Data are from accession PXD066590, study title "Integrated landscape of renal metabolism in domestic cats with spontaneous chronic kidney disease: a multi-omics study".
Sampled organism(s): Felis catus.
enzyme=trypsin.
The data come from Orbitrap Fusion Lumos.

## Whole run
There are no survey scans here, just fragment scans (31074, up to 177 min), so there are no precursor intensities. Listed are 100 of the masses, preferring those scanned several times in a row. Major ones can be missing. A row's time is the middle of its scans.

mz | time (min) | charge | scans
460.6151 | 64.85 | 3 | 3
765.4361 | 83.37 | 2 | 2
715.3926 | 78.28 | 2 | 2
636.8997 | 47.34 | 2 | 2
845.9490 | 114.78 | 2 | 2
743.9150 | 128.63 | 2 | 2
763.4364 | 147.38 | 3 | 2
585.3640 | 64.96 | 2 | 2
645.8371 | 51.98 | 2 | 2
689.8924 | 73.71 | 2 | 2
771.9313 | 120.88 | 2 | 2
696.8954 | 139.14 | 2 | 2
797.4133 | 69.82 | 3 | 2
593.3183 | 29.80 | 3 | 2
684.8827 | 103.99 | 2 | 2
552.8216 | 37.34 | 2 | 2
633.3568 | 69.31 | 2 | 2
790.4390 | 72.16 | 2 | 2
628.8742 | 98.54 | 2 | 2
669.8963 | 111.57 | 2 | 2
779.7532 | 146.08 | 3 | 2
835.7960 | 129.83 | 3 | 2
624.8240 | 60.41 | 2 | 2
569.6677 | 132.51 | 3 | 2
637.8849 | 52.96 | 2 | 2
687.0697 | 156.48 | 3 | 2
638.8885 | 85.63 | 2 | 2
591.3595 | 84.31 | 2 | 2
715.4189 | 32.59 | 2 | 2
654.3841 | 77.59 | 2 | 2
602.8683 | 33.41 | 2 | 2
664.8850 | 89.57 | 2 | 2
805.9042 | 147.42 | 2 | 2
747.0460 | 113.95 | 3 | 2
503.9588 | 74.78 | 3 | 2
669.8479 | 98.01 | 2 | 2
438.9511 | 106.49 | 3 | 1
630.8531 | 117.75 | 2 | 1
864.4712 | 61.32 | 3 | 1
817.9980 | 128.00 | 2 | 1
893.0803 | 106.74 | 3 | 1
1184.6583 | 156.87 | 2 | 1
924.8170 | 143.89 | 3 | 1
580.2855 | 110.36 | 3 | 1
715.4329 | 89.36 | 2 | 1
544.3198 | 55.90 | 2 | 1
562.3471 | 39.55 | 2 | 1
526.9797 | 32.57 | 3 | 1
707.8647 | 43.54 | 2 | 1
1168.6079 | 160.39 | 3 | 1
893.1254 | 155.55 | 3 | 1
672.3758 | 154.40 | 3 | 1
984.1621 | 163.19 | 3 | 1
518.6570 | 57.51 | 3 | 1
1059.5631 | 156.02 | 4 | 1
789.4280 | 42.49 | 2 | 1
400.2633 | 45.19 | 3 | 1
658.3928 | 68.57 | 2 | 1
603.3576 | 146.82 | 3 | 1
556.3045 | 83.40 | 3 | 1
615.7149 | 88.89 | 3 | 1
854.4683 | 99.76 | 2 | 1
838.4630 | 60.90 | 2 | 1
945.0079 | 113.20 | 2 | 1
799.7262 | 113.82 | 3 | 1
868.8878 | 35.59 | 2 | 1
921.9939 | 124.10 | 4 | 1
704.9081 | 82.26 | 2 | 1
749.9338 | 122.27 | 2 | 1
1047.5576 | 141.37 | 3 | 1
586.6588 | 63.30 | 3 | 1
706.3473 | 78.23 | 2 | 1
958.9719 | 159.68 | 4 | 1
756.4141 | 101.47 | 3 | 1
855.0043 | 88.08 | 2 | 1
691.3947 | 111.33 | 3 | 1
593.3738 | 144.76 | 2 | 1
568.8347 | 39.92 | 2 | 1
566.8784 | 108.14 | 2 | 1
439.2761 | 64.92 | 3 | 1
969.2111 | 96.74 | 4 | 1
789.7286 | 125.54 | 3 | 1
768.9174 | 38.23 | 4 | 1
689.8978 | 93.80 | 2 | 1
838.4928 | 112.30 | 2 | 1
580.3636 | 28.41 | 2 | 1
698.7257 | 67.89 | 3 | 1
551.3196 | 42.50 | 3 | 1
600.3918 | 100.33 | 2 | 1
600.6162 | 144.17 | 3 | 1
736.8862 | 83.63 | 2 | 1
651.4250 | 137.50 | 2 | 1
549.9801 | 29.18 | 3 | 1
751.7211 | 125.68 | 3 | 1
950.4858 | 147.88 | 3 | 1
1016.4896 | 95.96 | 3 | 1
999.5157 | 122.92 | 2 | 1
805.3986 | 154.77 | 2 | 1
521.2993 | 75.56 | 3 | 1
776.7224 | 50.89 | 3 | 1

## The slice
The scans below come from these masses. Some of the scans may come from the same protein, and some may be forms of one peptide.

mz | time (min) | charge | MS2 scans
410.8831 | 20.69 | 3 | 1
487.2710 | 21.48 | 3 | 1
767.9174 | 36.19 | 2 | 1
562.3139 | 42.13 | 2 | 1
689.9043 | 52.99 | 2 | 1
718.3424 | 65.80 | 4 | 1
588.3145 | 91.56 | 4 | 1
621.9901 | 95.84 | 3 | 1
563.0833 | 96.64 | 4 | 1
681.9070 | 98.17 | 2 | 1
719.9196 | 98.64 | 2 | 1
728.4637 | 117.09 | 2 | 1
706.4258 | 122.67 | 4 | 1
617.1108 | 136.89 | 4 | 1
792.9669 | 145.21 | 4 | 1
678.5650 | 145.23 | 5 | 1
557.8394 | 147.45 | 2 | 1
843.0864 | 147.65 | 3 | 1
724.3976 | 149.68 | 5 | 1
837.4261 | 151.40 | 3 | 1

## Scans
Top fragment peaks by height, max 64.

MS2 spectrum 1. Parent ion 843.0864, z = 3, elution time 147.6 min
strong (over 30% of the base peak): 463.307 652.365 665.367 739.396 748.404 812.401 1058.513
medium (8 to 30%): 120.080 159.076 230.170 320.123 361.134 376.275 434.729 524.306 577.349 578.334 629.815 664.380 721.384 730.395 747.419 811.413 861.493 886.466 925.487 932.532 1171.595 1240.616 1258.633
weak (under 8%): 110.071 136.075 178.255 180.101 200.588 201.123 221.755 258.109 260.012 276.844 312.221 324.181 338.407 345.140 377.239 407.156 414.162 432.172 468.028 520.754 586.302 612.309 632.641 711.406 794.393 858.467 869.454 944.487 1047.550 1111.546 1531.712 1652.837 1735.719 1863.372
Proposed sequence: [TMT6plex]-FFQSFGDLSSADAIM[Oxidation]SN[Deamidated]SK[TMT6plex] (99%)
Source protein: a variant or close relative of Hemoglobin subunit beta-A/B (HBB, P07412)
Matched peaks:
  376.28 y1
  463.31 y2
  578.33 y3
  665.37 y4
  812.40 y5
  925.49 y6
  1111.55 y8
  377.24 b1
  524.31 b2
  652.37 b3
  739.40 b4
  886.47 b5
  1058.51 b7
  1171.60 b8
  1258.63 b9
  1531.71 b12
  324.18 y4-H2O^2
  748.40 y5-CH4SO
  794.39 y5-H2O
  1047.55 y8-CH4SO
  721.38 b4-H2O
  1240.62 b9-H2O
  711.41 a4
  858.47 a5
  159.08 internal SA
  201.12 internal LS
  258.11 internal ADA
  320.12 internal FGD
  345.14 internal SADA
  361.13 internal SSAD
  407.16 internal SFGD
  120.08 imm F
  230.17 cleaved tag

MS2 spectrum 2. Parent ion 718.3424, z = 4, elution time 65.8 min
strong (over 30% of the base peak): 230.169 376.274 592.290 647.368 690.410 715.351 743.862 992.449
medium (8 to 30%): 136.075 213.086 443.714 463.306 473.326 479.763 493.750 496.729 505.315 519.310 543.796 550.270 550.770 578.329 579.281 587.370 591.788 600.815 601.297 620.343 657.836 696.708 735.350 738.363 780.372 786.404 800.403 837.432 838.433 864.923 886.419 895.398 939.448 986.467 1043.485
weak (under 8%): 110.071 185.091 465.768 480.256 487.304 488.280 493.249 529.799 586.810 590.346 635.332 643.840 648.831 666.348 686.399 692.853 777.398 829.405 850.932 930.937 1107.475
Proposed sequence: [TMT6plex]-ARPEGAFQNNDGLYDPDC[Carbamidomethyl]DEK[TMT6plex] with an M+1 precursor (99%)
Source protein: Epithelial cell adhesion molecule (EPCAM, A0ABI7X5K1)
Matched peaks:
  376.27 y1
  505.32 y2
  620.34 y3
  780.37 y4
  895.40 y5
  992.45 y6
  496.73 y6^2
  1107.48 y7
  479.76 b7^2
  543.80 b8^2
  600.82 b9^2
  657.84 b10^2
  715.35 b11^2
  743.86 b12^2
  800.40 b13^2
  939.45 b15^2
  487.30 y2-H2O
  648.83 b10-H2O^2
  735.35 b12-NH3^2
  930.94 b15-NH3^2
  185.09 internal DP-CO
  213.09 internal DP
  136.08 imm Y
  230.17 cleaved tag

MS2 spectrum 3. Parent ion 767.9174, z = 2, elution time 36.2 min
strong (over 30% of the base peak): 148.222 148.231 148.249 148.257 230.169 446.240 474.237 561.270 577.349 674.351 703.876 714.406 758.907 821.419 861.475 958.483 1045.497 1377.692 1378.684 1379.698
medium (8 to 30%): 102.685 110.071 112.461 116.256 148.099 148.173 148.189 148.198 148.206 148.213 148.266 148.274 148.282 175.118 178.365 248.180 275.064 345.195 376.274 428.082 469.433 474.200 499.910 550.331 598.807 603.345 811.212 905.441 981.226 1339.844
Proposed sequence: [TMT6plex]-DESLFHSNK[TMT6plex] (99%)
Source protein: Epithelial cell adhesion molecule (EPCAM, A0ABI7X5K1)
Matched peaks:
  376.27 y1
  577.35 y3
  714.41 y4
  861.48 y5
  345.20 b1
  474.24 b2
  561.27 b3
  674.35 b4
  821.42 b5
  958.48 b6
  446.24 a2
  758.91 precursor-H2O^2
  110.07 imm H
  230.17 cleaved tag

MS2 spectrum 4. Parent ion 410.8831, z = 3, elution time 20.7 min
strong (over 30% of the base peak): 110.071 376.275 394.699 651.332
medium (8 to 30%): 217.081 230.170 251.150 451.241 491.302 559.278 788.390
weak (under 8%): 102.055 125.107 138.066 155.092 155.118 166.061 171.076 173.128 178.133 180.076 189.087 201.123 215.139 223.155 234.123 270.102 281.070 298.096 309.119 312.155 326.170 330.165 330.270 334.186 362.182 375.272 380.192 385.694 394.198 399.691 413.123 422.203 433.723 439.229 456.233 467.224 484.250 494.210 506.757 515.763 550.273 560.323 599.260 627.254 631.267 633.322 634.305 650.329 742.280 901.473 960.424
Proposed sequence: LSELHC[Carbamidomethyl]DK[TMT6plex] (99%)
Source protein: Hemoglobin subunit beta-A/B (HBB, P07412) (or a close relative)
Matched peaks:
  376.28 y1
  491.30 y2
  651.33 y3
  326.17 y3^2
  788.39 y4
  394.70 y4^2
  901.47 y5
  451.24 y5^2
  515.76 y6^2
  559.28 y7^2
  201.12 b2
  330.17 b3
  633.32 y3-H2O
  634.31 y3-NH3
  385.69 y4-H2O^2
  506.76 y6-H2O^2
  550.27 y7-H2O^2
  312.16 b3-H2O
  173.13 a2
  189.09 internal SE-CO
  217.08 internal SE
  223.16 internal LH-CO
  251.15 internal LH
  270.10 internal HC[Carbamidomethyl]-CO
  298.10 internal HC[Carbamidomethyl]
  362.18 internal ELH-H2O
  380.19 internal ELH
  413.12 internal HC[Carbamidomethyl]D
  467.22 internal SELH
  102.06 imm E
  110.07 imm H
  230.17 cleaved tag

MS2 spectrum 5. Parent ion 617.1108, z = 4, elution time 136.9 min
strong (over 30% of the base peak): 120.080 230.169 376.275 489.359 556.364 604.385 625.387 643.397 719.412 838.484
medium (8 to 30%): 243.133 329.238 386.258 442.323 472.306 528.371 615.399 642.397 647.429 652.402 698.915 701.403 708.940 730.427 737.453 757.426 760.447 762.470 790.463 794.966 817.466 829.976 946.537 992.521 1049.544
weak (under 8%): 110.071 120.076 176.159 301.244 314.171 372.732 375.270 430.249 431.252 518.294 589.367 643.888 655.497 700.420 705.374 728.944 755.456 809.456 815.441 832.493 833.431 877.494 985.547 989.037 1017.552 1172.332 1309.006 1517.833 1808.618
Proposed sequence: [TMT6plex]-VLNSFSDGLK[TMT6plex]NIDDLK[TMT6plex] (99%)
Source protein: Hemoglobin subunit beta-A/B (HBB, P07412) (or a close relative)
Matched peaks:
  376.28 y1
  489.36 y2
  604.39 y3
  719.41 y4
  832.49 y5
  946.54 y6
  652.40 y7^2
  708.94 y8^2
  737.45 y9^2
  794.97 y10^2
  838.48 y11^2
  329.24 b1
  442.32 b2
  556.36 b3
  643.40 b4
  790.46 b5
  877.49 b6
  992.52 b7
  1049.54 b8
  760.45 b10^2
  817.47 b11^2
  989.04 b14^2
  701.40 y4-H2O
  643.89 y7-NH3^2
  728.94 y9-NH3^2
  829.98 y11-NH3^2
  625.39 b4-H2O
  301.24 a1
  528.37 a3
  615.40 a4
  762.47 a5
  472.31 internal K[TMT6plex]N
  700.42 internal K[TMT6plex]NID
  120.08 imm F
  230.17 cleaved tag

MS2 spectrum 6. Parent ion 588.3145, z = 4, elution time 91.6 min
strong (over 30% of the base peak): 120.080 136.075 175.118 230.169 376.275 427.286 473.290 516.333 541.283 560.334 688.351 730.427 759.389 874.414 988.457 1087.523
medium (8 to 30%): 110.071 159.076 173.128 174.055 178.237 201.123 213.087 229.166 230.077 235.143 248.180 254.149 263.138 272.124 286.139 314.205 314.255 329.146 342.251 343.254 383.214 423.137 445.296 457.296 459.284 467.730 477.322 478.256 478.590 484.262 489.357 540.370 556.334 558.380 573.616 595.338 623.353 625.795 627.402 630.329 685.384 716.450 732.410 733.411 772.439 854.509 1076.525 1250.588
Proposed sequence: ASLSK[TMT6plex]LGDVYVNDAFGTAHR (99%)
Source protein: Phosphoglycerate kinase (PGK1, A0ABI7VS79)
Matched peaks:
  175.12 y1
  383.21 y3
  484.26 y4
  541.28 y5
  688.35 y6
  759.39 y7
  874.41 y8
  988.46 y9
  1087.52 y10
  1250.59 y11
  625.80 y11^2
  159.08 b2
  716.45 b5
  254.15 b3-H2O
  623.35 b10-H2O^2
  173.13 internal SL-CO
  201.12 internal SL
  230.08 internal ND
  235.14 internal VY-CO
  263.14 internal VY
  272.12 internal GDV
  286.14 internal LGD
  329.15 internal VND
  427.29 internal SK[TMT6plex]-H2O
  445.30 internal SK[TMT6plex]
  540.37 internal LSK[TMT6plex]-H2O
  558.38 internal LSK[TMT6plex]
  110.07 imm H
  120.08 imm F
  136.08 imm Y
  230.17 cleaved tag

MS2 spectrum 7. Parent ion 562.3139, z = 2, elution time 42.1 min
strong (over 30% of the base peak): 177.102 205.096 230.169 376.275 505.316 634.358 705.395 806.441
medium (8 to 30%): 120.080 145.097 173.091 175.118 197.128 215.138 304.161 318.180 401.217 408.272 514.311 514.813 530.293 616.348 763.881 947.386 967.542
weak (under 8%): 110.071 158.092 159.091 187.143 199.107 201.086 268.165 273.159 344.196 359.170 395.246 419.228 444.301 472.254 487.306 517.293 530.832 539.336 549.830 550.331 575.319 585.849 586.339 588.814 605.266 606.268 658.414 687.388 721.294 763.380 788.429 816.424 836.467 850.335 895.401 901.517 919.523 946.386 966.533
Proposed sequence: GFLTAEEK[TMT6plex] (99%)
Source protein: Hemoglobin subunit beta-A/B (HBB, P07412) (or a close relative)
Matched peaks:
  376.28 y1
  505.32 y2
  634.36 y3
  705.40 y4
  806.44 y5
  919.52 y6
  205.10 b2
  318.18 b3
  419.23 b4
  487.31 y2-H2O
  616.35 y3-H2O
  687.39 y4-H2O
  344.20 y4-H2O^2
  788.43 y5-H2O
  901.52 y6-H2O
  401.22 b4-H2O
  472.25 b5-H2O
  177.10 a2
  145.10 internal TA-CO
  173.09 internal TA
  187.14 internal LT-CO
  197.13 internal LT-H2O
  201.09 internal AE
  215.14 internal LT
  120.08 imm F
  230.17 cleaved tag

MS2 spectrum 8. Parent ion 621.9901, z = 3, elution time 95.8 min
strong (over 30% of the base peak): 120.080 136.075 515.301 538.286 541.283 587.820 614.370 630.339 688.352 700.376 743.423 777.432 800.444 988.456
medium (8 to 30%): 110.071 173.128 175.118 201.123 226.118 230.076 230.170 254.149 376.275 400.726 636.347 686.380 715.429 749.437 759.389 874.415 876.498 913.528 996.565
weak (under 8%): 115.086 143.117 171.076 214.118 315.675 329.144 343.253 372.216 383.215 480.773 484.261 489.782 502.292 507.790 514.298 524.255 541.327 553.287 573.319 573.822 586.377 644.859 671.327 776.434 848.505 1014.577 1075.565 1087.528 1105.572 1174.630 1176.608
Compared with scan 6, this peptide measures about 486.28 Da lighter. Shared peaks include that scan's y3, y4, y5, y6, y7, y8, y9 and y10.
Proposed sequence: [TMT6plex]-LGDVYVNDAFGTAHR (99%)
Source protein: Phosphoglycerate kinase (PGK1, A0ABI7VS79)
Matched peaks:
  175.12 y1
  383.22 y3
  484.26 y4
  541.28 y5
  688.35 y6
  759.39 y7
  874.42 y8
  988.46 y9
  1087.53 y10
  343.25 b1
  515.30 b3
  614.37 b4
  777.43 b5
  876.50 b6
  1105.57 b8
  1176.61 b9
  524.26 y5-NH3
  671.33 y6-NH3
  586.38 a4
  749.44 a5
  848.51 a6
  214.12 internal VN
  230.08 internal ND
  329.14 internal VND
  110.07 imm H
  120.08 imm F
  136.08 imm Y
  230.17 cleaved tag

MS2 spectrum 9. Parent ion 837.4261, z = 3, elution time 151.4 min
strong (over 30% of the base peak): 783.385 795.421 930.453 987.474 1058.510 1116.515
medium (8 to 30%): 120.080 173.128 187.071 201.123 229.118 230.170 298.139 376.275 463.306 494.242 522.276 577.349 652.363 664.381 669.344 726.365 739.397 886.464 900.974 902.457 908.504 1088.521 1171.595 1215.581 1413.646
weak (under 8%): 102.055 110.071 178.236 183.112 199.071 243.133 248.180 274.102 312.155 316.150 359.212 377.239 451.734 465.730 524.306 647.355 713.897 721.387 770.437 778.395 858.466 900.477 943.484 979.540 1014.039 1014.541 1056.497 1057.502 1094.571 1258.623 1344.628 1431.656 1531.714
Relative to scan 1, the neutral mass is about 16.98 Da lighter. The peaks in common include that scan's b4, b5, b7, b8, b9, b12, y1 and y2. Moved by the same mass: scan 1's y5 to 795.42, y6 to 908.50, y8 to 1094.57.
Proposed sequence: [TMT6plex]-FFQSFGDLSSADAIMSNSK[TMT6plex] (99%)
Source protein: a variant or close relative of Hemoglobin subunit beta-A/B (HBB, P07412)
Matched peaks:
  376.28 y1
  463.31 y2
  577.35 y3
  664.38 y4
  795.42 y5
  908.50 y6
  979.54 y7
  1094.57 y8
  377.24 b1
  524.31 b2
  652.36 b3
  739.40 b4
  886.46 b5
  943.48 b6
  1058.51 b7
  1171.60 b8
  1258.62 b9
  1531.71 b12
  647.36 y4-NH3
  778.40 y5-NH3
  721.39 b4-H2O
  858.47 a5
  274.10 internal SAD
  298.14 internal DLS-H2O
  316.15 internal DLS
  120.08 imm F
  230.17 cleaved tag

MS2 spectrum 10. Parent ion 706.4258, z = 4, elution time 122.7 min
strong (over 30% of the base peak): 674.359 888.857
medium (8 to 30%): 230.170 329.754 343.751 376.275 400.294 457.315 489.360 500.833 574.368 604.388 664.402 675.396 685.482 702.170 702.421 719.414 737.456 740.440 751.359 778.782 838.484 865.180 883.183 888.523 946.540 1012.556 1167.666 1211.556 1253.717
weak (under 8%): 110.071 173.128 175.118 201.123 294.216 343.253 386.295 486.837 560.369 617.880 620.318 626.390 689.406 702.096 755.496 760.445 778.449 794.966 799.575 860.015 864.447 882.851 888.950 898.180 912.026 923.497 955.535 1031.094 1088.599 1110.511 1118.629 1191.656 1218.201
Compared with scan 5, the neutral mass is about 357.26 Da heavier. Shared peaks include scan 5's y1, y2, y3, y4, y6, y9^2, y10^2 and y11^2. Shifted by that mass, divided by the ion's charge: that scan's b2 to 799.58 (b3 here), b14^2 to 1167.67 (b15^2 here).
Proposed sequence: [TMT6plex]-K[TMT6plex]VLNSFSDGLK[TMT6plex]NIDDLK[TMT6plex] (99%)
Source protein: Hemoglobin subunit beta-A/B (HBB, P07412) (or a close relative)
Matched peaks:
  376.28 y1
  489.36 y2
  604.39 y3
  719.41 y4
  946.54 y6
  737.46 y9^2
  794.97 y10^2
  838.48 y11^2
  912.03 y12^2
  955.54 y13^2
  1012.56 y14^2
  1118.63 y16^2
  294.22 b1^2
  343.75 b2^2
  799.58 b3
  400.29 b3^2
  457.32 b4^2
  500.83 b5^2
  574.37 b6^2
  617.88 b7^2
  675.40 b8^2
  760.45 b10^2
  626.39 b11^3
  664.40 b12^3
  702.10 b13^3
  740.44 b14^3
  1167.67 b15^2
  778.78 b15^3
  702.17 precursor-NH3^4
  230.17 cleaved tag
  702.42 precursor-NH3^4 iso1

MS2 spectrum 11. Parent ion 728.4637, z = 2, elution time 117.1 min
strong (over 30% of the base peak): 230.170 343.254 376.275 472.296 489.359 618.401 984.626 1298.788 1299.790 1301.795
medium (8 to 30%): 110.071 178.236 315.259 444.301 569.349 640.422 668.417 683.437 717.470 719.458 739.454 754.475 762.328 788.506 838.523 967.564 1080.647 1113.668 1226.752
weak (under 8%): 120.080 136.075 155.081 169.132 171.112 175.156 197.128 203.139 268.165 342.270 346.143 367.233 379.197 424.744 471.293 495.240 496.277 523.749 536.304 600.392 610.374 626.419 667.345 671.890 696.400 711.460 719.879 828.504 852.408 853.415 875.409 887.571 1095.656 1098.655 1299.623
Proposed sequence: [TMT6plex]-LEPVAVELK[TMT6plex] (99%)
Source protein: Phosphoglycerate kinase (PGK1, A0ABI7VS79)
Matched peaks:
  376.28 y1
  489.36 y2
  618.40 y3
  717.47 y4
  788.51 y5
  887.57 y6
  984.63 y7
  1113.67 y8
  343.25 b1
  472.30 b2
  569.35 b3
  668.42 b4
  739.45 b5
  838.52 b6
  967.56 b7
  1080.65 b8
  600.39 y3-H2O
  1095.66 y8-H2O
  315.26 a1
  444.30 a2
  640.42 a4
  711.46 a5
  719.46 precursor-H2O^2
  169.13 internal PV-CO
  171.11 internal VA
  197.13 internal PV
  268.17 internal PVA
  367.23 internal PVAV
  496.28 internal PVAVE
  230.17 cleaved tag

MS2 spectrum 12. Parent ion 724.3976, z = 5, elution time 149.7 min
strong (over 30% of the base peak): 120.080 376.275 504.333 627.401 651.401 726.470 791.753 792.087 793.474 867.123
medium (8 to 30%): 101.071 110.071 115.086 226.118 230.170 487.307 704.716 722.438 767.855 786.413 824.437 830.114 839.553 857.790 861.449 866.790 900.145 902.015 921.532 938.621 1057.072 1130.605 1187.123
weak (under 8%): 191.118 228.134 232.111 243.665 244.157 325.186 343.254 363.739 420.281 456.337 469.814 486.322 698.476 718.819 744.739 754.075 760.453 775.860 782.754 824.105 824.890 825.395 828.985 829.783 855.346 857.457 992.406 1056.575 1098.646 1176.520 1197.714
Proposed sequence: [TMT6plex]-LLGNVLVC[Carbamidomethyl]VLAHHFGHDFNPQVQAAFQK[TMT6plex] (99%)
Source protein: Hemoglobin subunit beta-A/B (HBB, P07412) (or a close relative)
Matched peaks:
  376.28 y1
  504.33 y2
  651.40 y3
  722.44 y4
  793.47 y5
  921.53 y6
  343.25 b1
  456.34 b2
  627.40 b4
  726.47 b5
  839.55 b6
  938.62 b7
  1098.65 b8
  1197.71 b9
  902.02 b14^2
  1056.58 b17^2
  704.72 b17^3
  1187.12 b19^2
  791.75 b19^3
  824.11 b20^3
  866.79 b21^3
  486.32 y2-H2O
  487.31 y2-NH3
  244.16 y2-NH3^2
  698.48 a5
  226.12 internal PQ
  228.13 internal QV
  325.19 internal PQV
  101.07 imm Q
  110.07 imm H
  120.08 imm F
  230.17 cleaved tag
  792.09 b19^3 iso1
  824.44 b20^3 iso1
  867.12 b21^3 iso1
  1057.07 b17^2 iso1

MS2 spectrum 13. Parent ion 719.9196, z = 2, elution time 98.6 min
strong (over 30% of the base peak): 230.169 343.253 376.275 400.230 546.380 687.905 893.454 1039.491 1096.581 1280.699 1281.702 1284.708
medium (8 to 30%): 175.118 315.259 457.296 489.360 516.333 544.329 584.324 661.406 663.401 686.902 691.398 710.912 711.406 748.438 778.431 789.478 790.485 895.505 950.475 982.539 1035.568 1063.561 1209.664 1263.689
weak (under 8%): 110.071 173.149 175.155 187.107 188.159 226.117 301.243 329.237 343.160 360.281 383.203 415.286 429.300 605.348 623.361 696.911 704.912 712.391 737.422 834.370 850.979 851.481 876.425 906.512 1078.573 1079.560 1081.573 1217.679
Proposed sequence: [TMT6plex]-LNSFSDGLK[TMT6plex] (99%)
Source protein: Hemoglobin subunit beta-A/B (HBB, P07412) (or a close relative)
Matched peaks:
  376.28 y1
  489.36 y2
  546.38 y3
  661.41 y4
  748.44 y5
  895.51 y6
  982.54 y7
  1096.58 y8
  343.25 b1
  457.30 b2
  544.33 b3
  691.40 b4
  778.43 b5
  893.45 b6
  950.48 b7
  1063.56 b8
  1078.57 y8-H2O
  1079.56 y8-NH3
  876.43 b6-NH3
  315.26 a1
  429.30 a2
  516.33 a3
  663.40 a4
  1035.57 a8
  710.91 precursor-H2O^2
  711.41 precursor-NH3^2
  230.17 cleaved tag

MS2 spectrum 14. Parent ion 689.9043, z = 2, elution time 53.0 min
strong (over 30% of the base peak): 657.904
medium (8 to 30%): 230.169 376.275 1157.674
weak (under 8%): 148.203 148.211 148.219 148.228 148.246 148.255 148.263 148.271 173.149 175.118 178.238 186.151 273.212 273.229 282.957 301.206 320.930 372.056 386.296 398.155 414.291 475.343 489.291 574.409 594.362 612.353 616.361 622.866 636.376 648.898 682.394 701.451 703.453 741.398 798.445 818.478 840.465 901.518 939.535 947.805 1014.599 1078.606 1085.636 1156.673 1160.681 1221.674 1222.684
Proposed sequence: [TMT6plex]-ALM[Oxidation]DEVVK[TMT6plex] (99%)
Source protein: Phosphoglycerate kinase (PGK1, A0ABI7VS79)
Matched peaks:
  376.28 y1
  475.34 y2
  574.41 y3
  703.45 y4
  818.48 y5
  1078.61 y7
  301.21 b1
  414.29 b2
  901.52 y6-CH4SO
  1014.60 y7-CH4SO
  612.35 b4-CH4SO
  741.40 b5-CH4SO
  840.47 b6-CH4SO
  939.54 b7-CH4SO
  273.21 a1
  386.30 a2
  657.90 precursor-CH4SO^2
  230.17 cleaved tag

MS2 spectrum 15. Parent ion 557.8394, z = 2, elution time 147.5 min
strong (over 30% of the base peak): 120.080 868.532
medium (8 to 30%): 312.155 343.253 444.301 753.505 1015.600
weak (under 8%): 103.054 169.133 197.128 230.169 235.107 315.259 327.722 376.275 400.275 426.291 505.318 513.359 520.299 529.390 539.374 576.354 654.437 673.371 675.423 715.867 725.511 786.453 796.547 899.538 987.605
Proposed sequence: no reliable match

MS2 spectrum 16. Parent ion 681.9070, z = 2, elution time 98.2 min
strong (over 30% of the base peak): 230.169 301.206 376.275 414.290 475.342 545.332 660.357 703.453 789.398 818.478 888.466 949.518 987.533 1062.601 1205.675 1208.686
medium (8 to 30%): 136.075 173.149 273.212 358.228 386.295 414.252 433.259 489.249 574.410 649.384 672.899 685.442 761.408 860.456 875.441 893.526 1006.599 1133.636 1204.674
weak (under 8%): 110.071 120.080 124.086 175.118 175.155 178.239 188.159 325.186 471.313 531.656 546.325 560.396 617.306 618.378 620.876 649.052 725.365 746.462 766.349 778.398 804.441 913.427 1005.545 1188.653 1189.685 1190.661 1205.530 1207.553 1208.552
Compared with scan 14, the neutral mass is about 15.99 Da lighter. Recurring here: scan 14's b1, b2, y1, y2, y3, y4 and y5. Moved by the same mass: that scan's y7 to 1062.60.
Proposed sequence: [TMT6plex]-ALMDEVVK[TMT6plex] (99%)
Source protein: Phosphoglycerate kinase (PGK1, A0ABI7VS79)
Matched peaks:
  376.28 y1
  475.34 y2
  574.41 y3
  703.45 y4
  818.48 y5
  949.52 y6
  1062.60 y7
  301.21 b1
  414.29 b2
  545.33 b3
  660.36 b4
  789.40 b5
  888.47 b6
  987.53 b7
  685.44 y4-H2O
  273.21 a1
  386.30 a2
  761.41 a5
  672.90 precursor-H2O^2
  230.17 cleaved tag
Likely also present: [TMT6plex]-QIFGEAIK[TMT6plex] (2+, m/z 682.42): b2 471.31, y3 560.40, b3 618.38, y5 746.46, b5 804.44, y6 893.53

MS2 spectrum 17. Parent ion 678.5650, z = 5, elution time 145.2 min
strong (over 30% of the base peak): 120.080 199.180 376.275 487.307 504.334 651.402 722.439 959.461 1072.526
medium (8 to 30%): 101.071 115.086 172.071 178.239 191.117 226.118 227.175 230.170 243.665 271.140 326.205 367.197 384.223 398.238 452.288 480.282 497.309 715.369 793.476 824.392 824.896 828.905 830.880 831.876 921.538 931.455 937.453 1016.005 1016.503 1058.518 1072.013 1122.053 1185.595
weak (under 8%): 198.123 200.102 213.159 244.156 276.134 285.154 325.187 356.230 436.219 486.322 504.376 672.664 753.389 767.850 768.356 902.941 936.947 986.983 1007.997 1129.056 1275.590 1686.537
Relative to scan 12, this peptide measures about 229.16 Da lighter. The peaks in common include that scan's y1, y2, y3, y4, y5 and y6. Shifted by that mass, divided by the ion's charge: scan 12's b2 to 227.18, b4 to 398.24, b5 to 497.31, b19^3 to 715.37.
Proposed sequence: LLGNVLVC[Carbamidomethyl]VLAHHFGHDFNPQVQAAFQK[TMT6plex] (90%)
Source protein: Hemoglobin subunit beta-A/B (HBB, P07412) (or a close relative)
Matched peaks:
  376.28 y1
  504.33 y2
  651.40 y3
  326.21 y3^2
  722.44 y4
  793.48 y5
  921.54 y6
  227.18 b2
  398.24 b4
  497.31 b5
  715.37 b19^3
  486.32 y2-H2O
  487.31 y2-NH3
  244.16 y2-NH3^2
  480.28 b5-NH3
  199.18 a2
  172.07 internal GN
  198.12 internal PQ-CO
  200.10 internal QA
  213.16 internal VL
  226.12 internal PQ
  271.14 internal GNV
  276.13 internal FQ
  285.15 internal LGN
  325.19 internal PQV
  384.22 internal LGNV
  101.07 imm Q
  120.08 imm F
  230.17 cleaved tag

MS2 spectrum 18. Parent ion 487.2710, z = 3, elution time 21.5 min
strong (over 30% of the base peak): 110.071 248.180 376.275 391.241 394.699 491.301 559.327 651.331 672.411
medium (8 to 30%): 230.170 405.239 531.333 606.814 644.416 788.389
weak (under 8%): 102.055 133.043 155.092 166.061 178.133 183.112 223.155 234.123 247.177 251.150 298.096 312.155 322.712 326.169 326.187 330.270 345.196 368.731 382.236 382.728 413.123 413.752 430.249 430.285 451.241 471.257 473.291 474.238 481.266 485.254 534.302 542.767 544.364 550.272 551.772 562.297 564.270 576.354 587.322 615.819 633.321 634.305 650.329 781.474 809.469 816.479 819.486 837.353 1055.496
Relative to scan 4, this peptide measures about 229.16 Da heavier. Recurring here: scan 4's y1, y2, y3, y3^2, y4, y4^2 and y5^2. Shifted by that mass: scan 4's b2 to 430.29, b3 to 559.33.
Proposed sequence: [TMT6plex]-LSELHC[Carbamidomethyl]DK[TMT6plex] (99%)
Source protein: Hemoglobin subunit beta-A/B (HBB, P07412) (or a close relative)
Matched peaks:
  376.28 y1
  491.30 y2
  651.33 y3
  326.17 y3^2
  788.39 y4
  394.70 y4^2
  451.24 y5^2
  430.29 b2
  559.33 b3
  672.41 b4
  809.47 b5
  405.24 b5^2
  485.25 b6^2
  542.77 b7^2
  473.29 y2-H2O
  633.32 y3-H2O
  634.31 y3-NH3
  550.27 y7-H2O^2
  531.33 a3
  644.42 a4
  781.47 a5
  481.27 precursor-H2O^3
  223.16 internal LH-CO
  251.15 internal LH
  298.10 internal HC[Carbamidomethyl]
  413.12 internal HC[Carbamidomethyl]D
  102.06 imm E
  110.07 imm H
  133.04 imm C(cam)
  230.17 cleaved tag

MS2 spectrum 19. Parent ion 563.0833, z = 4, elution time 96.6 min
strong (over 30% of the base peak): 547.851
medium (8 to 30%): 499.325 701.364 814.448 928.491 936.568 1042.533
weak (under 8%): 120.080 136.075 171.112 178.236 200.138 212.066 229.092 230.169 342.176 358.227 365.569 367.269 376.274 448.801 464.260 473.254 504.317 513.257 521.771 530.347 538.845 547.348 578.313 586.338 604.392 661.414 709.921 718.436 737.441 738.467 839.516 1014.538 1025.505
Proposed sequence: [TMT6plex]-QDLDINNIPTYK[TMT6plex]K[TMT6plex] (99%)
Source protein: Calbindin (CALB1, A0ABI7YN78)
Matched peaks:
  376.27 y1
  367.27 y2^2
  448.80 y3^2
  499.33 y4^2
  547.85 y5^2
  365.57 y5^3
  604.39 y6^2
  661.41 y7^2
  718.44 y8^2
  358.23 b1
  473.25 b2
  586.34 b3
  701.36 b4
  814.45 b5
  928.49 b6
  1042.53 b7
  538.85 y5-H2O^2
  709.92 y8-NH3^2
  1025.51 b7-NH3
  1014.54 a7
  229.09 internal NN
  342.18 internal INN
  136.08 imm Y
  230.17 cleaved tag

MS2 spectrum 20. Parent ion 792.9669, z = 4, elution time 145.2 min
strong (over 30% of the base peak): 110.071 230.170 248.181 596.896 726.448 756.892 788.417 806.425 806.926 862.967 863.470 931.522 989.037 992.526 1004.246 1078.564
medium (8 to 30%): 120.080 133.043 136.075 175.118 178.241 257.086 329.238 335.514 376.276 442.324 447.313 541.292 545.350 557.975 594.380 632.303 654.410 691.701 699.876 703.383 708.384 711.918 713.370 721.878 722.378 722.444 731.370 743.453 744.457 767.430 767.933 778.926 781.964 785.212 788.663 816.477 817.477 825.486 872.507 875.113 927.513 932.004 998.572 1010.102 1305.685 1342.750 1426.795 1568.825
Compared with scan 5, the neutral mass is about 703.42 Da heavier. Shared peaks include scan 5's b1, b2, b7, b11^2, b14^2 and y1.
Proposed sequence: [TMT6plex]-VLNSFSDGLK[TMT6plex]NIDDLK[TMT6plex]GAFAK[TMT6plex] (99%)
Source protein: Hemoglobin subunit beta-A/B (HBB, P07412) (or a close relative)
Matched peaks:
  376.28 y1
  447.31 y2
  594.38 y3
  722.44 y5
  596.90 y7^2
  654.41 y8^2
  711.92 y9^2
  825.49 y11^2
  726.45 y14^3
  329.24 b1
  442.32 b2
  992.53 b7
  817.48 b11^2
  931.52 b13^2
  989.04 b14^2
  816.48 b16^3
  120.08 imm F
  230.17 cleaved tag

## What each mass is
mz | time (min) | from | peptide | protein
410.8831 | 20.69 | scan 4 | LSELHC[Carbamidomethyl]DK[TMT6plex] | HBB (or a close relative)
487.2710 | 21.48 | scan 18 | [TMT6plex]-LSELHC[Carbamidomethyl]DK[TMT6plex] | HBB (or a close relative)
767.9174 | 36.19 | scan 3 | [TMT6plex]-DESLFHSNK[TMT6plex] | EPCAM
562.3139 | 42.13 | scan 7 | GFLTAEEK[TMT6plex] | HBB (or a close relative)
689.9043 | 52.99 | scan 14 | [TMT6plex]-ALM[Oxidation]DEVVK[TMT6plex] | PGK1
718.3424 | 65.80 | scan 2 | [TMT6plex]-ARPEGAFQNNDGLYDPDC[Carbamidomethyl]DEK[TMT6plex] with an M+1 precursor | EPCAM
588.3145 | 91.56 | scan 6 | ASLSK[TMT6plex]LGDVYVNDAFGTAHR | PGK1
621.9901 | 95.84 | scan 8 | [TMT6plex]-LGDVYVNDAFGTAHR | PGK1
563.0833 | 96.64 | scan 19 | [TMT6plex]-QDLDINNIPTYK[TMT6plex]K[TMT6plex] | CALB1
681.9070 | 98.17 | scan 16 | [TMT6plex]-ALMDEVVK[TMT6plex] | PGK1
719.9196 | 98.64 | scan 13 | [TMT6plex]-LNSFSDGLK[TMT6plex] | HBB (or a close relative)
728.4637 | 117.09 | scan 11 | [TMT6plex]-LEPVAVELK[TMT6plex] | PGK1
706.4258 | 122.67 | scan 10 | [TMT6plex]-K[TMT6plex]VLNSFSDGLK[TMT6plex]NIDDLK[TMT6plex] | HBB (or a close relative)
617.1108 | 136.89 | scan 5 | [TMT6plex]-VLNSFSDGLK[TMT6plex]NIDDLK[TMT6plex] | HBB (or a close relative)
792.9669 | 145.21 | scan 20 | [TMT6plex]-VLNSFSDGLK[TMT6plex]NIDDLK[TMT6plex]GAFAK[TMT6plex] | HBB (or a close relative)
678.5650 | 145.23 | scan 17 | LLGNVLVC[Carbamidomethyl]VLAHHFGHDFNPQVQAAFQK[TMT6plex] | HBB (or a close relative)
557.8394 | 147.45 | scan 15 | no label | -
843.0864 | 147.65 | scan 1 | [TMT6plex]-FFQSFGDLSSADAIM[Oxidation]SN[Deamidated]SK[TMT6plex] | a variant or close relative of HBB
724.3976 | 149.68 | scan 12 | [TMT6plex]-LLGNVLVC[Carbamidomethyl]VLAHHFGHDFNPQVQAAFQK[TMT6plex] | HBB (or a close relative)
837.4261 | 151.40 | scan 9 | [TMT6plex]-FFQSFGDLSSADAIMSNSK[TMT6plex] | a variant or close relative of HBB

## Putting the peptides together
- Scans 1, 4, 5, 7, 9, 10, 12, 13, 17, 18 and 20: 8 peptides of Hemoglobin subunit beta-A/B (HBB, P07412) or of its close relatives.
- Scans 2 and 3: 2 peptides of Epithelial cell adhesion molecule (EPCAM, A0ABI7X5K1). These scans cover residues 82-102 and 222-230 of its 314 residues.
- Scans 6, 8, 11, 14 and 16: 4 peptides of Phosphoglycerate kinase (PGK1, A0ABI7VS79). These scans cover residues 78-86, 152-171 and 354-361 of its 417 residues.